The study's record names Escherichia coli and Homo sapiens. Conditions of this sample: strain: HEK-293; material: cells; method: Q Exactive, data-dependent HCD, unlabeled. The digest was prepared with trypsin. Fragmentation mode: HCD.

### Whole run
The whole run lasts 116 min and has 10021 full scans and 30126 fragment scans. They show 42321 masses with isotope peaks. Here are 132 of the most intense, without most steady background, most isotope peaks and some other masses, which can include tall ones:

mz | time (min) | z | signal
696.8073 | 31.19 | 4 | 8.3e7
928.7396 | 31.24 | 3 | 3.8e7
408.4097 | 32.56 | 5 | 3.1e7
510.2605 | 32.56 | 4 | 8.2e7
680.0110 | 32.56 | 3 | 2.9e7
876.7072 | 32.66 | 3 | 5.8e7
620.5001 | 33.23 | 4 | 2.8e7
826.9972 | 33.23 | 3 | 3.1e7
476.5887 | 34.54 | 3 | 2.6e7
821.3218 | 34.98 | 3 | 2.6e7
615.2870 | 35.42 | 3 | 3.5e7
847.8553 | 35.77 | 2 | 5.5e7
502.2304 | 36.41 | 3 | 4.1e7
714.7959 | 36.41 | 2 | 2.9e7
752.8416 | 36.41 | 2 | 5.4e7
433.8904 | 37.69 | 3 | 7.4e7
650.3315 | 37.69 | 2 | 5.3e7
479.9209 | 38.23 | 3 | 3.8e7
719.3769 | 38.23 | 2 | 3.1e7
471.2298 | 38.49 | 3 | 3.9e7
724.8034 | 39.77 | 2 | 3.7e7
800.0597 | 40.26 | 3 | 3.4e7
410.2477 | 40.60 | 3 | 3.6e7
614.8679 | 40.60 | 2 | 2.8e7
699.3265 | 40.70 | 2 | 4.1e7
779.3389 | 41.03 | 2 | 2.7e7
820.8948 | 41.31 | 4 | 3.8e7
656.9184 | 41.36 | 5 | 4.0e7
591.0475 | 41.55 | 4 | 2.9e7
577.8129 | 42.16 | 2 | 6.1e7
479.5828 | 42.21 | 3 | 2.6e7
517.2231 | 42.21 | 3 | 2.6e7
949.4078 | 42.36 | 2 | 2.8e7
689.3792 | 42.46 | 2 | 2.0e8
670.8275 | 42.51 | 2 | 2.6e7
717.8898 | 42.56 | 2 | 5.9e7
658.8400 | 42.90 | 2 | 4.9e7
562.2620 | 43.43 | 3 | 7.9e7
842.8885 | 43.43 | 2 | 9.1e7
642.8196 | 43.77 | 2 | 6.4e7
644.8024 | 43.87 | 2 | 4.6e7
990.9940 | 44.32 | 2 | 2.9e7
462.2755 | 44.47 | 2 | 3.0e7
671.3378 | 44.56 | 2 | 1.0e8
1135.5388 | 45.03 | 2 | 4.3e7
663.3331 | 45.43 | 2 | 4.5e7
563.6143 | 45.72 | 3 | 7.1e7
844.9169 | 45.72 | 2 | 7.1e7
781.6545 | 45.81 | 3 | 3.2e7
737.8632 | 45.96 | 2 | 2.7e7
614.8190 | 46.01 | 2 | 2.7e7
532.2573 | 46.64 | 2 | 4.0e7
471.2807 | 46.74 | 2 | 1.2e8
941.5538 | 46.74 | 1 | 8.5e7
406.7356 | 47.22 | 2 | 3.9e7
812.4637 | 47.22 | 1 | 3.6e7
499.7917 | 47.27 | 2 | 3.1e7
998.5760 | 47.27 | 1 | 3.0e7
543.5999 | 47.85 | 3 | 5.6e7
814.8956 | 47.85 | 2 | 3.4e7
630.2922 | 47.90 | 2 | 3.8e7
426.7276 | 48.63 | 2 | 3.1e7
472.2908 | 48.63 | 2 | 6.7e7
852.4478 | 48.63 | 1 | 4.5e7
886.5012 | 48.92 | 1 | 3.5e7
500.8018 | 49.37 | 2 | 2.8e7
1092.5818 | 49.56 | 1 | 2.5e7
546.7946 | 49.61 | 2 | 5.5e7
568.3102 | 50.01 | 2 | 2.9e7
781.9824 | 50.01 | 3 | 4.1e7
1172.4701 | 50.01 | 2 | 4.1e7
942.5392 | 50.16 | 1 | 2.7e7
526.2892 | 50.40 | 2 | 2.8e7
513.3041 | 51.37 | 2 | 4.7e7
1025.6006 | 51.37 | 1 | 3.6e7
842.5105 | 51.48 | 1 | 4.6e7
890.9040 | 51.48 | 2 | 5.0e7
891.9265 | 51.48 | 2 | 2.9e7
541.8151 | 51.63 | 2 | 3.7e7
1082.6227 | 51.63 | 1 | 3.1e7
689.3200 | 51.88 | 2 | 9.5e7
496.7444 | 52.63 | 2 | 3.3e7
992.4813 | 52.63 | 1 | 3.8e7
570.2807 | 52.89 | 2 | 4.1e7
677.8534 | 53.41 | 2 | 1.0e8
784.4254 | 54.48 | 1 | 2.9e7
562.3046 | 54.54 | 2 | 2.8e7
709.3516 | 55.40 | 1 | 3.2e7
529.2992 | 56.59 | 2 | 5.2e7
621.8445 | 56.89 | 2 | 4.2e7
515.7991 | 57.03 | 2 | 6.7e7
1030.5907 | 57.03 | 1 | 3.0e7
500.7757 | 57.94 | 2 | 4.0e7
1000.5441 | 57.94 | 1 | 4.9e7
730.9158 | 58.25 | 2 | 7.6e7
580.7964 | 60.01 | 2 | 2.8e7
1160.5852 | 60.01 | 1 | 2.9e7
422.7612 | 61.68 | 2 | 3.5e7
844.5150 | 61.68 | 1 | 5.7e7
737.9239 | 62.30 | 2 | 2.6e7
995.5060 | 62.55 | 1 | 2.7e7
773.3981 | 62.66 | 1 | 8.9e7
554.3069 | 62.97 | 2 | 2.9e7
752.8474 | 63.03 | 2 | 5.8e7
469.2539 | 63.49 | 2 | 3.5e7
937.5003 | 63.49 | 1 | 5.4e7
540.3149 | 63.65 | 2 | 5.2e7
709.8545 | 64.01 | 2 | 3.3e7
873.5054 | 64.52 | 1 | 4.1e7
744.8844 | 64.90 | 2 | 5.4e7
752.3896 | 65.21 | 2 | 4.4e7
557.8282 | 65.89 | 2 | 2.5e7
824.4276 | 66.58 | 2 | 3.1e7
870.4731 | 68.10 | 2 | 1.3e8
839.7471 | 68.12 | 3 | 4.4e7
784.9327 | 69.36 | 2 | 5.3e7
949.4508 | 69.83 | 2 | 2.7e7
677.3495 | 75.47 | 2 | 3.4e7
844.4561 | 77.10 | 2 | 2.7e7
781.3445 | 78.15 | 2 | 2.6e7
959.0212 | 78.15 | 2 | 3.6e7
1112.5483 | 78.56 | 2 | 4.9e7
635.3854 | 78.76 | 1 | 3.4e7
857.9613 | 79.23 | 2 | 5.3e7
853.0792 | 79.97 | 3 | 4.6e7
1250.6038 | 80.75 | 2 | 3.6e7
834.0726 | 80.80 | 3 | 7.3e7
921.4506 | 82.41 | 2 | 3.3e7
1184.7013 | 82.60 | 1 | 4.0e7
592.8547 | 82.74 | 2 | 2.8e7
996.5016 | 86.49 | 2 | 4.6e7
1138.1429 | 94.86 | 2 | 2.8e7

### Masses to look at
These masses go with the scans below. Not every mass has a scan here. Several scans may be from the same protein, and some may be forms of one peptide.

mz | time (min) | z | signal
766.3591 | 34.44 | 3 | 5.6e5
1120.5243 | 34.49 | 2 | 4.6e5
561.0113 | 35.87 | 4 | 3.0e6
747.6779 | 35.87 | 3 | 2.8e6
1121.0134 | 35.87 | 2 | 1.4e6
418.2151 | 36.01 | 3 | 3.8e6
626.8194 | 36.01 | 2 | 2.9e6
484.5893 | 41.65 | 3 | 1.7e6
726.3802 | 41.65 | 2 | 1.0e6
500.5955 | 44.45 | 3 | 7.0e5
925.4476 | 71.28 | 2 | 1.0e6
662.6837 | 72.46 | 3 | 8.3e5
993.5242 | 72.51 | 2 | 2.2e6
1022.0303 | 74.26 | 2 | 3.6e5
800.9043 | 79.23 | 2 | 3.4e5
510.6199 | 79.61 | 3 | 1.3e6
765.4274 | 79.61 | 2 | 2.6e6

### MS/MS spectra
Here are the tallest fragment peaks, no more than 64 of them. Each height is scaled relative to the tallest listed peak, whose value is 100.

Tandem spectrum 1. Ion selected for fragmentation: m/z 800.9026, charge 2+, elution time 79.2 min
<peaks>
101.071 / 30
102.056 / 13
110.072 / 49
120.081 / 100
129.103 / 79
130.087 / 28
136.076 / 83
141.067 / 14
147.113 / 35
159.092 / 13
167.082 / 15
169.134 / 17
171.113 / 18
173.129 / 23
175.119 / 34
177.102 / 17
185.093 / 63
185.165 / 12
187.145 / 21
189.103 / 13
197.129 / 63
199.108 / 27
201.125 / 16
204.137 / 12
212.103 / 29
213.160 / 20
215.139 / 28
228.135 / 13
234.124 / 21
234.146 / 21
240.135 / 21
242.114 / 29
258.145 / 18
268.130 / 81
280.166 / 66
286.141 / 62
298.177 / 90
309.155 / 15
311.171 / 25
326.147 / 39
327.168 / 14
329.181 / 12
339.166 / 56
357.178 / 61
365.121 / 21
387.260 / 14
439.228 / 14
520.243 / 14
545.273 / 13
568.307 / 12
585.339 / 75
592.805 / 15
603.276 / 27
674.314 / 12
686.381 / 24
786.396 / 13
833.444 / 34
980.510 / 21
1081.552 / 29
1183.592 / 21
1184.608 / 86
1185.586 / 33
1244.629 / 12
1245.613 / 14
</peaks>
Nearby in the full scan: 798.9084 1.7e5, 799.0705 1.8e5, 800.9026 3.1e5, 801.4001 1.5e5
Top hit: (+26.02)-TGTAYTFFTPNNIK (good)
Source protein: Probable ATP-dependent RNA helicase DDX5 (DDX5, P17844, Homo sapiens)
Identified fragments:
* 147.113 = y1+
* 585.339 = y5+
* 686.381 = y6+
* 833.444 = y7+
* 980.510 = y8+
* 1081.552 = y9+
* 1244.629 = y10+
* 185.093 = b2+
* 286.141 = b3+
* 357.178 = b4+
* 520.243 = b5+
* 129.103 = y1-H2O+
* 130.087 = y1-NH3+
* 568.307 = y5-NH3+
* 167.082 = b2-H2O+
* 268.130 = b3-H2O+
* 339.166 = b4-H2O+
* 603.276 = b6-H2O+
* 258.145 = a3+
* 329.181 = a4+
* 171.113 = int. TP-CO
* 199.108 = int. TP
* 212.103 = int. PN
* 228.135 = int. NI
* 326.147 = int. PNN
* 439.228 = int. PNNI
* 120.081 = immonium F
* 136.076 = immonium Y

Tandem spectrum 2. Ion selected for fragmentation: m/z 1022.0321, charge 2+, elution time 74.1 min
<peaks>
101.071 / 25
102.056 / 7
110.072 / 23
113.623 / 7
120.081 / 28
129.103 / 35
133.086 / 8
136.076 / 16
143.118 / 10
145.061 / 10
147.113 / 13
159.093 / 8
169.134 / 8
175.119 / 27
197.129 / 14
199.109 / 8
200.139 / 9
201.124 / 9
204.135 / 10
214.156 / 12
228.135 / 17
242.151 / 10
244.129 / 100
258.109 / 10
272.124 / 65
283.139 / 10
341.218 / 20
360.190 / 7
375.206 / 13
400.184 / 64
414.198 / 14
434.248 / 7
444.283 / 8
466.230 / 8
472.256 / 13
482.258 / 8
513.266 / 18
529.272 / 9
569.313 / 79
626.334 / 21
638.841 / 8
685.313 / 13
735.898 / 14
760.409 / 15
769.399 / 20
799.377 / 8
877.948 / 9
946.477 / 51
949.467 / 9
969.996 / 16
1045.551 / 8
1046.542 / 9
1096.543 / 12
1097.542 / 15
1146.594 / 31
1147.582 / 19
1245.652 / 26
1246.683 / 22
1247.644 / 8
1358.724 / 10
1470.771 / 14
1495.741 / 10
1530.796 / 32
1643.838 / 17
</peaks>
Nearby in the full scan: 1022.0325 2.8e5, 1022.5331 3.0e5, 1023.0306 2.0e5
Top hit: (+57.02)-DVQIGDIVTVGEC(+57.02)RPLSK (fair)
Source protein: Small ribosomal subunit protein uS17 (RPS11, P62280, Homo sapiens), if the peptide is right
Identified fragments:
* 147.113 = y1+
* 444.283 = y4+
* 760.409 = y6+
* 946.477 = y8+
* 1045.551 = y9+
* 1146.594 = y10+
* 1245.652 = y11+
* 1530.796 = y14+
* 272.124 = b2+
* 400.184 = b3+
* 513.266 = b4+
* 685.313 = b6+
* 129.103 = y1-H2O+
* 877.948 = y16-NH3++
* 145.061 = a1+
* 244.129 = a2+
* 200.139 = int. VQ-CO
* 201.124 = int. VT
* 214.156 = int. QI-CO
* 228.135 = int. VQ
* 242.151 = int. QI
* 341.218 = int. VQI
* 414.198 = int. QIGD
* 101.071 = immonium Q
* 102.056 = immonium E

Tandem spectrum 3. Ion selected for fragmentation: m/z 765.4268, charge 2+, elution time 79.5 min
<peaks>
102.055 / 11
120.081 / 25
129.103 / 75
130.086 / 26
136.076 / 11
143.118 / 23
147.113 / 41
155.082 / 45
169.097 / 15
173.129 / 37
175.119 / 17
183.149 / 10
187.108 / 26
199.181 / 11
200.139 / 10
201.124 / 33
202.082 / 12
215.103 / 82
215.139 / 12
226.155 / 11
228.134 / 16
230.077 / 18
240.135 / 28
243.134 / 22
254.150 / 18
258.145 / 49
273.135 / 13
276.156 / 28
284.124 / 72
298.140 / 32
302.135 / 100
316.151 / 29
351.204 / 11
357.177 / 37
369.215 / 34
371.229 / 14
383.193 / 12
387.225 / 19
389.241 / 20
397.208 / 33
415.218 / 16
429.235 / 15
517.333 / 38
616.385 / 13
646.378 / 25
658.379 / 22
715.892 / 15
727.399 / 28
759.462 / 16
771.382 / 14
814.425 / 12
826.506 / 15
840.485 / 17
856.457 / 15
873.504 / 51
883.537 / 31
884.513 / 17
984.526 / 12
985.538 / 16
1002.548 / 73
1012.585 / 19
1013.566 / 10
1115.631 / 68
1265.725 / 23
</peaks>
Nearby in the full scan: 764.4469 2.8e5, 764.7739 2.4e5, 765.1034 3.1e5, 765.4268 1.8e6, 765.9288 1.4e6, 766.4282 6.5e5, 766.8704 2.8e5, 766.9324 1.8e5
Top hit: VDSLLENLEKIEK (firm)
Source protein: Heterogeneous nuclear ribonucleoproteins C1/C2 (HNRNPC, P07910, Homo sapiens) (or a close relative)
Identified fragments:
* 147.113 = y1+
* 276.156 = y2+
* 389.241 = y3+
* 517.333 = y4+
* 646.378 = y5+
* 759.462 = y6+
* 873.504 = y7+
* 1002.548 = y8+
* 1115.631 = y9+
* 658.379 = y11++
* 715.892 = y12++
* 215.103 = b2+
* 302.135 = b3+
* 415.218 = b4+
* 771.382 = b7+
* 129.103 = y1-H2O+
* 130.086 = y1-NH3+
* 258.145 = y2-H2O+
* 371.229 = y3-H2O+
* 284.124 = b3-H2O+
* 397.208 = b4-H2O+
* 187.108 = a2+
* 387.225 = a4+
* 173.129 = int. SL-CO
* 200.139 = int. NL-CO
* 201.124 = int. SL
* 215.139 = int. LE-CO
* 228.134 = int. NL
* 243.134 = int. LE
* 298.140 = int. DSL-H2O
* 316.151 = int. DSL
* 357.177 = int. LEN
* 429.235 = int. DSLL
* 102.055 = immonium E

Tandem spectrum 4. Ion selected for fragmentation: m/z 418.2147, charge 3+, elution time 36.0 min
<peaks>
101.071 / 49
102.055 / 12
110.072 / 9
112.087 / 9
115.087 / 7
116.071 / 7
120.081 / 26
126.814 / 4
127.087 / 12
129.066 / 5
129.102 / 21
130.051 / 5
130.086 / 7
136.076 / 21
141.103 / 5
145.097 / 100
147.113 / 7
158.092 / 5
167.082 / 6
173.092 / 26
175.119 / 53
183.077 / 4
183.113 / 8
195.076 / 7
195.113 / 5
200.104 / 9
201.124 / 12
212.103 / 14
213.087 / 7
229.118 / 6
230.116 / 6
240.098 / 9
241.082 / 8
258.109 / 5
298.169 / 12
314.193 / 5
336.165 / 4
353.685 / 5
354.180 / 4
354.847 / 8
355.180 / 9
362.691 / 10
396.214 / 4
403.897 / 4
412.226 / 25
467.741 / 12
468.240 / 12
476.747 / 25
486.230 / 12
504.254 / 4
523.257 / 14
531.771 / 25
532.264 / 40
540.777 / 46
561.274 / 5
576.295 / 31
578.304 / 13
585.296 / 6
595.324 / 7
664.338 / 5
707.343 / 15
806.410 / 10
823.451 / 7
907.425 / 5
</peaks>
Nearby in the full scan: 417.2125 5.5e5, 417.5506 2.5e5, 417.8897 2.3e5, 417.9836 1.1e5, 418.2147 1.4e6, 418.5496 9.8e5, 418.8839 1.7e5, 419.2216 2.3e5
Top hit: TAQEVETYRR (firm)
Source protein: Probable ATP-dependent RNA helicase DDX5 (DDX5, P17844, Homo sapiens)
Identified fragments:
* 175.119 = y1+
* 298.169 = y4++
* 362.691 = y5++
* 823.451 = y6+
* 412.226 = y6++
* 476.747 = y7++
* 540.777 = y8++
* 576.295 = y9++
* 173.092 = b2+
* 158.092 = y1-NH3+
* 314.193 = y2-NH3+
* 578.304 = y4-NH3+
* 707.343 = y5-NH3+
* 353.685 = y5-H2O++
* 354.180 = y5-NH3++
* 806.410 = y6-NH3+
* 467.741 = y7-H2O++
* 531.771 = y8-H2O++
* 532.264 = y8-NH3++
* 145.097 = a2+
* 200.104 = int. AQ
* 201.124 = int. EV-CO
* 229.118 = int. EV
* 230.116 = int. QE-CO
* 240.098 = int. QE-H2O
* 258.109 = int. QE
* 101.071 = immonium Q
* 102.055 = immonium E
* 112.087 = immonium R-NH3
* 136.076 = immonium Y
* 468.240 = y7-H2O++ isotope

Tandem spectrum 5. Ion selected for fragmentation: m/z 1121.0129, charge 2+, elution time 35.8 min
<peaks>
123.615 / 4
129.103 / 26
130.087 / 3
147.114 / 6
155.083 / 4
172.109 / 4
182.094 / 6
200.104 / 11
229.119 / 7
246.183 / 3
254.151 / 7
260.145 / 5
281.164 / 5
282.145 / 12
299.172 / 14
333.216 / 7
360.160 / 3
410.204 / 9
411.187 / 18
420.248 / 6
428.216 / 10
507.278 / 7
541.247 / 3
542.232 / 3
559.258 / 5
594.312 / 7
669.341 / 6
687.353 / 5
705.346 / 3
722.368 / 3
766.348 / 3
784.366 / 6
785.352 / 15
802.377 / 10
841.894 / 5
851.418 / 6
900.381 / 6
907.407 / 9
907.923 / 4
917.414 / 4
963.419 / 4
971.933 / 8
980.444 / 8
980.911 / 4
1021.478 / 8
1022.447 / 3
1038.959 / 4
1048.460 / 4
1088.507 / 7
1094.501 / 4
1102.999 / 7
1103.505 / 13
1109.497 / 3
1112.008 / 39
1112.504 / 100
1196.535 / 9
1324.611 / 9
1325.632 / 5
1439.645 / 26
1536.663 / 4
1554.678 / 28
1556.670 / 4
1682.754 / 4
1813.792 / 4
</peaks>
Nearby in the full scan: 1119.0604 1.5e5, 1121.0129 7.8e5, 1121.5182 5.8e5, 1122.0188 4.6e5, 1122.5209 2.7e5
Top hit: QAVEMKN(+0.98)DKSEEEQSSSSVK (firm)
Source protein: Heterogeneous nuclear ribonucleoproteins C1/C2 (HNRNPC, P07910, Homo sapiens)
Identified fragments:
* 147.114 = y1+
* 246.183 = y2+
* 333.216 = y3+
* 420.248 = y4+
* 507.278 = y5+
* 594.312 = y6+
* 722.368 = y7+
* 851.418 = y8+
* 980.444 = y9+
* 1109.497 = y10+
* 1196.535 = y11+
* 1324.611 = y12+
* 1439.645 = y13+
* 1554.678 = y14+
* 1682.754 = y15+
* 841.894 = y15++
* 1813.792 = y16+
* 907.407 = y16++
* 971.933 = y17++
* 1021.478 = y18++
* 200.104 = b2+
* 299.172 = b3+
* 428.216 = b4+
* 559.258 = b5+
* 687.353 = b6+
* 802.377 = b7+
* 917.414 = b8+
* 129.103 = y1-H2O+
* 130.087 = y1-NH3+
* 705.346 = y7-NH3+
* 963.419 = y9-NH3+
* 1536.663 = y14-H2O+
* 1048.460 = y19-NH3++
* 182.094 = b2-H2O+
* 281.164 = b3-H2O+
* 282.145 = b3-NH3+
* 410.204 = b4-H2O+
* 411.187 = b4-NH3+
* 541.247 = b5-H2O+
* 542.232 = b5-NH3+
* 669.341 = b6-H2O+
* 784.366 = b7-H2O+
* 785.352 = b7-NH3+
* 900.381 = b8-NH3+
* 1038.959 = b19-H2O++
* 172.109 = a2+
* 1112.008 = p-H2O++
* 1112.504 = p-NH3++
* 229.119 = int. VE
* 260.145 = int. MK
* 360.160 = int. VEM

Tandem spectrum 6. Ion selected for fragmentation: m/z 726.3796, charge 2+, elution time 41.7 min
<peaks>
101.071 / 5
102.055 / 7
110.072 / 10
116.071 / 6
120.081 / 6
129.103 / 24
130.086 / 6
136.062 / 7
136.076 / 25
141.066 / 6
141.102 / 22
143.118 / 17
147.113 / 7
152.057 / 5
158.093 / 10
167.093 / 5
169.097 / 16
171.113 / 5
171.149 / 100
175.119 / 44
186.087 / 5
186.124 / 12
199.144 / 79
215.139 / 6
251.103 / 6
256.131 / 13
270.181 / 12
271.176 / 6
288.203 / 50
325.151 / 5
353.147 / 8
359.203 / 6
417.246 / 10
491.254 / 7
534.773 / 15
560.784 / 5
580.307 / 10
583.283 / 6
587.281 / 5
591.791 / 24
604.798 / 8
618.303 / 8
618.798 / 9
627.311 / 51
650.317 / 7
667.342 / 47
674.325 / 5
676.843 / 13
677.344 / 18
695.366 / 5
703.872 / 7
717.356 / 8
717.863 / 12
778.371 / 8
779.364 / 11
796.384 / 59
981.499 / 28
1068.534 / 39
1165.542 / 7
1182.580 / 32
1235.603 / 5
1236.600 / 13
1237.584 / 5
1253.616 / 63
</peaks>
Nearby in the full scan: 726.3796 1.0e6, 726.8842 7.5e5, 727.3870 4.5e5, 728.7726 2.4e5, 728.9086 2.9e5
Top hit: VVANSK(+57.02)ESYELR (good)
Source protein: Large ribosomal subunit protein eL22 (RPL22, P35268, Homo sapiens)
Identified fragments:
* 175.119 = y1+
* 288.203 = y2+
* 417.246 = y3+
* 580.307 = y4+
* 667.342 = y5+
* 796.384 = y6+
* 981.499 = y7+
* 491.254 = y7++
* 1068.534 = y8+
* 534.773 = y8++
* 1182.580 = y9+
* 591.791 = y9++
* 1253.616 = y10+
* 627.311 = y10++
* 676.843 = y11++
* 199.144 = b2+
* 270.181 = b3+
* 158.093 = y1-NH3+
* 271.176 = y2-NH3+
* 650.317 = y5-NH3+
* 778.371 = y6-H2O+
* 779.364 = y6-NH3+
* 1165.542 = y9-NH3+
* 583.283 = y9-NH3++
* 1235.603 = y10-H2O+
* 618.303 = y10-H2O++
* 618.798 = y10-NH3++
* 171.149 = a2+
* 717.863 = p-NH3++
* 143.118 = int. VA-CO
* 171.113 = int. VA
* 186.087 = int. AN
* 251.103 = int. SY
* 102.055 = immonium E
* 136.076 = immonium Y
* 677.344 = y11++ isotope

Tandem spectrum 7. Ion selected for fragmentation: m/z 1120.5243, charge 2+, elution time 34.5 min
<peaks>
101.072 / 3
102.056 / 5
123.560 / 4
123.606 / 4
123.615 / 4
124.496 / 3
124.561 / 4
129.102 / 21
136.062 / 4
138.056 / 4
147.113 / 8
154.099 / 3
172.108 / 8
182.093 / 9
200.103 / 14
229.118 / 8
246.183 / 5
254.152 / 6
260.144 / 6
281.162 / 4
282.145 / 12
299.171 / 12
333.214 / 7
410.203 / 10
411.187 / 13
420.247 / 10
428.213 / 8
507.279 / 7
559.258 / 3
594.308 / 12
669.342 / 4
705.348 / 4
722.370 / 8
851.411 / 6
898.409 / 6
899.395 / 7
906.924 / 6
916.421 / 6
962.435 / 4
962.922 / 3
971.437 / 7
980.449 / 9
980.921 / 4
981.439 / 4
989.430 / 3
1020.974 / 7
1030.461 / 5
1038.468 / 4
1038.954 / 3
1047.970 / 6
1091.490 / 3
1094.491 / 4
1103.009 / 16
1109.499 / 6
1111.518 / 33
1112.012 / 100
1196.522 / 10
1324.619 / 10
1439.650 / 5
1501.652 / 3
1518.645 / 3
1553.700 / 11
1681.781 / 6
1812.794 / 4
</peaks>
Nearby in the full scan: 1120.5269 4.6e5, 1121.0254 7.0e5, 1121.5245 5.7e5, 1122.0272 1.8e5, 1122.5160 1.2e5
Compared with scan 5, the neutral mass is about 0.98 Da lighter. Shared peaks include that scan's y6+, y7+, y8+, y9+, y10+, y11+, y12+ and y13+. Shifted by that mass, divided by the ion's charge: that scan's b8+ to 916.421, y14+ to 1553.700, y15+ to 1681.781, y16++ to 906.924, y17++ to 971.437.
Top hit: QAVEMKNDKSEEEQSSSSVK (firm)
Source protein: Heterogeneous nuclear ribonucleoproteins C1/C2 (HNRNPC, P07910, Homo sapiens)
Identified fragments:
* 147.113 = y1+
* 246.183 = y2+
* 333.214 = y3+
* 420.247 = y4+
* 507.279 = y5+
* 594.308 = y6+
* 722.370 = y7+
* 851.411 = y8+
* 980.449 = y9+
* 1109.499 = y10+
* 1196.522 = y11+
* 1324.619 = y12+
* 1439.650 = y13+
* 1553.700 = y14+
* 1681.781 = y15+
* 906.924 = y16++
* 971.437 = y17++
* 1020.974 = y18++
* 200.103 = b2+
* 299.171 = b3+
* 428.213 = b4+
* 559.258 = b5+
* 916.421 = b8+
* 129.102 = y1-H2O+
* 705.348 = y7-NH3+
* 962.435 = y9-H2O+
* 1091.490 = y10-H2O+
* 962.922 = y17-NH3++
* 1047.970 = y19-NH3++
* 182.093 = b2-H2O+
* 281.162 = b3-H2O+
* 282.145 = b3-NH3+
* 410.203 = b4-H2O+
* 411.187 = b4-NH3+
* 669.342 = b6-H2O+
* 898.409 = b8-H2O+
* 899.395 = b8-NH3+
* 1501.652 = b13-NH3+
* 989.430 = b18-NH3++
* 1038.468 = b19-H2O++
* 1038.954 = b19-NH3++
* 101.072 = a1+
* 172.108 = a2+
* 1111.518 = p-H2O++
* 1112.012 = p-NH3++
* 229.118 = int. VE
* 260.144 = int. MK
* 102.056 = immonium E

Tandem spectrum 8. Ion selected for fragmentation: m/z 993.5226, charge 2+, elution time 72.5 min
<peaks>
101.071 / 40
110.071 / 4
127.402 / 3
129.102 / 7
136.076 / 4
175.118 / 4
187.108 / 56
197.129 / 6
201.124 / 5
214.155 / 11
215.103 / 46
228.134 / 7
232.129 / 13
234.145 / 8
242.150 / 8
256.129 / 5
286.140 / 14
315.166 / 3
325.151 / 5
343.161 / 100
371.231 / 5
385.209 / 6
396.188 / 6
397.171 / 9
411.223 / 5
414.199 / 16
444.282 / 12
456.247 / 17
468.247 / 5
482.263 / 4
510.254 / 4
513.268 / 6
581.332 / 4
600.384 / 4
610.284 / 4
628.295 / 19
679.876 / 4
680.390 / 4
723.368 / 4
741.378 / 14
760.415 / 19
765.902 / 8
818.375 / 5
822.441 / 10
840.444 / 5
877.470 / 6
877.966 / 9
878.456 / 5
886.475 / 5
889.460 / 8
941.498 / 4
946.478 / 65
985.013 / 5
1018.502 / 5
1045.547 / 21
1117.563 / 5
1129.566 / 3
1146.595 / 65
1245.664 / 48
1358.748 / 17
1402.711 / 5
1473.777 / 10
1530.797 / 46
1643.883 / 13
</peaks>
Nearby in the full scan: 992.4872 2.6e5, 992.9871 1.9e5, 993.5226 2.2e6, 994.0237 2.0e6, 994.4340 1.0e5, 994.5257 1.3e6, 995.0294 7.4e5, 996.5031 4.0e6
Top hit: DVQIGDIVTVGEC(+57.02)RPLSK (firm)
Source protein: Small ribosomal subunit protein uS17 (RPS11, P62280, Homo sapiens)
Identified fragments:
* 234.145 = y2+
* 444.282 = y4+
* 600.384 = y5+
* 760.415 = y6+
* 889.460 = y7+
* 946.478 = y8+
* 1045.547 = y9+
* 1146.595 = y10+
* 1245.664 = y11+
* 1358.748 = y12+
* 679.876 = y12++
* 1473.777 = y13+
* 1530.797 = y14+
* 765.902 = y14++
* 1643.883 = y15+
* 822.441 = y15++
* 886.475 = y16++
* 215.103 = b2+
* 343.161 = b3+
* 456.247 = b4+
* 513.268 = b5+
* 628.295 = b6+
* 741.378 = b7+
* 840.444 = b8+
* 941.498 = b9+
* 129.102 = y1-H2O+
* 1129.566 = y10-NH3+
* 877.470 = y16-H2O++
* 877.966 = y16-NH3++
* 325.151 = b3-H2O+
* 610.284 = b6-H2O+
* 723.368 = b7-H2O+
* 187.108 = a2+
* 315.166 = a3+
* 985.013 = p-NH3++
* 201.124 = int. VT
* 214.155 = int. QI-CO
* 228.134 = int. VQ
* 242.150 = int. QI
* 286.140 = int. IGD
* 385.209 = int. GDIV
* 414.199 = int. QIGD
* 101.071 = immonium Q

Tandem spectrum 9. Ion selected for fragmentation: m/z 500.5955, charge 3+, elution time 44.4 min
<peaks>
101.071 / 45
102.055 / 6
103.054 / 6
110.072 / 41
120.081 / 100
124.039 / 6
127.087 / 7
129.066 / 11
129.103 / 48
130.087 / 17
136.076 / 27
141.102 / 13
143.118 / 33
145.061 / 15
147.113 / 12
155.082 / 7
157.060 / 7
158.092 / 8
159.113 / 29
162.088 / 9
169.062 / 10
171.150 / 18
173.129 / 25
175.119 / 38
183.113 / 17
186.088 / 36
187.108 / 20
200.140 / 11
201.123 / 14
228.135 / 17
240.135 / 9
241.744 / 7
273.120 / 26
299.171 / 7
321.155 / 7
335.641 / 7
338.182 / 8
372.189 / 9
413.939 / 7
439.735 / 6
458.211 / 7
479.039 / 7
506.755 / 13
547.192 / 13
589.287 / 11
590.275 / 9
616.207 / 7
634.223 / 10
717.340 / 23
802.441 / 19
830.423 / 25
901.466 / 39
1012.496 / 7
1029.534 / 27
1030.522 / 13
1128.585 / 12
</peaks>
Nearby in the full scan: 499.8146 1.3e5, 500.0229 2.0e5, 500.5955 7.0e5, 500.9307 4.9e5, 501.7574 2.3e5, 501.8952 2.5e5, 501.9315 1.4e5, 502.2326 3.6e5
Top hit: VSGQVQALQNHYR (firm)
Source protein: DNA-directed RNA polymerase, mitochondrial (POLRMT, O00411, Homo sapiens)
Identified fragments:
* 175.119 = y1+
* 338.182 = y2+
* 589.287 = y4+
* 717.340 = y5+
* 830.423 = y6+
* 901.466 = y7+
* 1029.534 = y8+
* 1128.585 = y9+
* 187.108 = b2+
* 372.189 = b4+
* 158.092 = y1-NH3+
* 321.155 = y2-NH3+
* 458.211 = y3-NH3+
* 1012.496 = y8-NH3+
* 506.755 = y8-NH3++
* 159.113 = a2+
* 273.120 = int. SGQ
* 299.171 = int. VQA
* 101.071 = immonium Q
* 110.072 = immonium H
* 136.076 = immonium Y

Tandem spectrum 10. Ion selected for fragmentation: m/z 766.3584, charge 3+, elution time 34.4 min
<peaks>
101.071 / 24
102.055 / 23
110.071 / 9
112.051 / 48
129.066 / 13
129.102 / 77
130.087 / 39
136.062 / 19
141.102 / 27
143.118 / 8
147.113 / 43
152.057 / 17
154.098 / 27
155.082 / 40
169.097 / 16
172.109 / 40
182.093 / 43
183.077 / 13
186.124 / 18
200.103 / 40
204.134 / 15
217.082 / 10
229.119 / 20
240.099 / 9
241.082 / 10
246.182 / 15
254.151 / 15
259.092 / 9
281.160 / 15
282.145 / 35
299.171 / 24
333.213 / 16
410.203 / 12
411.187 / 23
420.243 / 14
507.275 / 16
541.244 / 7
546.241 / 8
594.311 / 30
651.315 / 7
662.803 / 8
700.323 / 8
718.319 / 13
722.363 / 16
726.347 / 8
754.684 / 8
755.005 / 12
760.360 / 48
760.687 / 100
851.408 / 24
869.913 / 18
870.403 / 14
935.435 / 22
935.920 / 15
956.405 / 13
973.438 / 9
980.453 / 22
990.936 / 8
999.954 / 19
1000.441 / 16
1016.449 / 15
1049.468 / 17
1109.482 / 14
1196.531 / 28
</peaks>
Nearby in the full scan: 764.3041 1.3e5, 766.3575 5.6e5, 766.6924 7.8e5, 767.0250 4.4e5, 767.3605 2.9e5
Relative to scan 7, the neutral mass is about 57.02 Da heavier. The peaks in common include scan 7's y4+, y5+, y6+, y7+, y8+, y9+, y10+ and y11+. Moved by the same mass, divided by the ion's charge: scan 7's b8+ to 973.438, y16++ to 935.435, y17++ to 999.954, y18++ to 1049.468.
Top hit: QAVEMK(+57.02)NDKSEEEQSSSSVK (tentative); alternatively QAVEMKND(+57.02)KSEEEQSSSSVK (speculative)
Too few site-determining ions to place the modification firmly.
Source protein: Heterogeneous nuclear ribonucleoproteins C1/C2 (HNRNPC, P07910, Homo sapiens), if the peptide is right
Identified fragments (first sequence):
* 147.113 = y1+
* 246.182 = y2+
* 333.213 = y3+
* 420.243 = y4+
* 507.275 = y5+
* 594.311 = y6+
* 722.363 = y7+
* 851.408 = y8+
* 980.453 = y9+
* 1109.482 = y10+
* 1196.531 = y11+
* 662.803 = y12++
* 869.913 = y15++
* 935.435 = y16++
* 999.954 = y17++
* 1049.468 = y18++
* 200.103 = b2+
* 299.171 = b3+
* 973.438 = b8+
* 129.102 = y1-H2O+
* 130.087 = y1-NH3+
* 546.241 = y10-H2O++
* 990.936 = y17-H2O++
* 182.093 = b2-H2O+
* 183.077 = b2-NH3+
* 281.160 = b3-H2O+
* 282.145 = b3-NH3+
* 410.203 = b4-H2O+
* 411.187 = b4-NH3+
* 541.244 = b5-H2O+
* 726.347 = b6-H2O+
* 956.405 = b8-NH3+
* 101.071 = a1+
* 172.109 = a2+
* 760.360 = p-H2O+++
* 760.687 = p-NH3+++
* 217.082 = int. SE
* 229.119 = int. VE
* 241.082 = int. EE-H2O
* 259.092 = int. EE
* 102.055 = immonium E

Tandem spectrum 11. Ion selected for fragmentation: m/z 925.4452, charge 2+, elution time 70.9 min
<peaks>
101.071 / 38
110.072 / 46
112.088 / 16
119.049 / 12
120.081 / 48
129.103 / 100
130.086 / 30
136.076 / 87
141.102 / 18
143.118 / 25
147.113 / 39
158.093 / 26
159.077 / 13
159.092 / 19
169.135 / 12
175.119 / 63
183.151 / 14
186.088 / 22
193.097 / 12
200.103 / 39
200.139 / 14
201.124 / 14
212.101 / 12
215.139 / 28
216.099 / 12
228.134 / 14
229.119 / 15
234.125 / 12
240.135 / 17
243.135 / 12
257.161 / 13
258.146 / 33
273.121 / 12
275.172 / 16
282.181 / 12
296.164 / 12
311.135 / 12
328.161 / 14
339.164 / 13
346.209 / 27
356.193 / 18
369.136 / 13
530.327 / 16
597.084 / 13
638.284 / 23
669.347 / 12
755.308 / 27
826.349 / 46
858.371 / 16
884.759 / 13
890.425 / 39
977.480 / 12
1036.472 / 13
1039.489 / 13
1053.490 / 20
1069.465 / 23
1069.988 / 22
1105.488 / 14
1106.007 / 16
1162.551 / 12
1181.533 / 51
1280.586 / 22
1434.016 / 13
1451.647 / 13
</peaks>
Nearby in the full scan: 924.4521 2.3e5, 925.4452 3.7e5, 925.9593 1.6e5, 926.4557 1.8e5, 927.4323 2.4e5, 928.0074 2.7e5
Top hit: ELAQQVQQVAAE(+57.02)YC(+57.02)R (tentative)
Source protein: Probable ATP-dependent RNA helicase DDX5 (DDX5, P17844, Homo sapiens), if the peptide is right
Identified fragments:
* 175.119 = y1+
* 755.308 = y5+
* 826.349 = y6+
* 1053.490 = y8+
* 1181.533 = y9+
* 1280.586 = y10+
* 243.135 = b2+
* 669.347 = b6+
* 158.093 = y1-NH3+
* 1036.472 = y8-NH3+
* 296.164 = b3-H2O+
* 215.139 = a2+
* 328.161 = int. AQQ
* 356.193 = int. QQV
* 101.071 = immonium Q
* 112.088 = immonium R-NH3
* 136.076 = immonium Y

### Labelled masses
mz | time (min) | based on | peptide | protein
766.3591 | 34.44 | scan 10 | QAVEMK(+57.02)NDKSEEEQSSSSVK (uncertain) | HNRNPC, if the peptide is right
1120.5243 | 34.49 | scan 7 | QAVEMKNDKSEEEQSSSSVK | HNRNPC
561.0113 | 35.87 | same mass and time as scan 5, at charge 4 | QAVEMKN(+0.98)DKSEEEQSSSSVK | HNRNPC
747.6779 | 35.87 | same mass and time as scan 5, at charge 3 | QAVEMKN(+0.98)DKSEEEQSSSSVK | HNRNPC
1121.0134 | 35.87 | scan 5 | QAVEMKN(+0.98)DKSEEEQSSSSVK | HNRNPC
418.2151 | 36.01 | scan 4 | TAQEVETYRR | DDX5
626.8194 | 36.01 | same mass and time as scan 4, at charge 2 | TAQEVETYRR | DDX5
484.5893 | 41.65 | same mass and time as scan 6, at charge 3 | VVANSK(+57.02)ESYELR | RPL22
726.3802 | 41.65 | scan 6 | VVANSK(+57.02)ESYELR | RPL22
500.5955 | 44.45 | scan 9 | VSGQVQALQNHYR | POLRMT
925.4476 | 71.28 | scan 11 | ELAQQVQQVAAE(+57.02)YC(+57.02)R (uncertain) | DDX5, if the peptide is right
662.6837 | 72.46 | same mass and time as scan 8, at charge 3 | DVQIGDIVTVGEC(+57.02)RPLSK | RPS11
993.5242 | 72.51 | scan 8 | DVQIGDIVTVGEC(+57.02)RPLSK | RPS11
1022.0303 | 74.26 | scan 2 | (+57.02)-DVQIGDIVTVGEC(+57.02)RPLSK (uncertain) | RPS11, if the peptide is right
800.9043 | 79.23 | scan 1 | (+26.02)-TGTAYTFFTPNNIK | DDX5
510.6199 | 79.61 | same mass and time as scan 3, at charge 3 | VDSLLENLEKIEK | HNRNPC (or a close relative)
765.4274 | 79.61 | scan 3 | VDSLLENLEKIEK | HNRNPC (or a close relative)

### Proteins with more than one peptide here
- Scans 1 and 4: 2 peptides of Probable ATP-dependent RNA helicase DDX5 (DDX5, P17844, Homo sapiens). These scans cover residues 69-78 and 438-451 of its 614 residues. Scan 11 may belong here too.
- Scans 3, 5 and 7: 2 peptides of Heterogeneous nuclear ribonucleoproteins C1/C2 (HNRNPC, P07910, Homo sapiens). These scans cover residues 207-219 and 224-243 of its 306 residues. 1 of the peptides could also come from a close relative. Scan 10 may belong here too.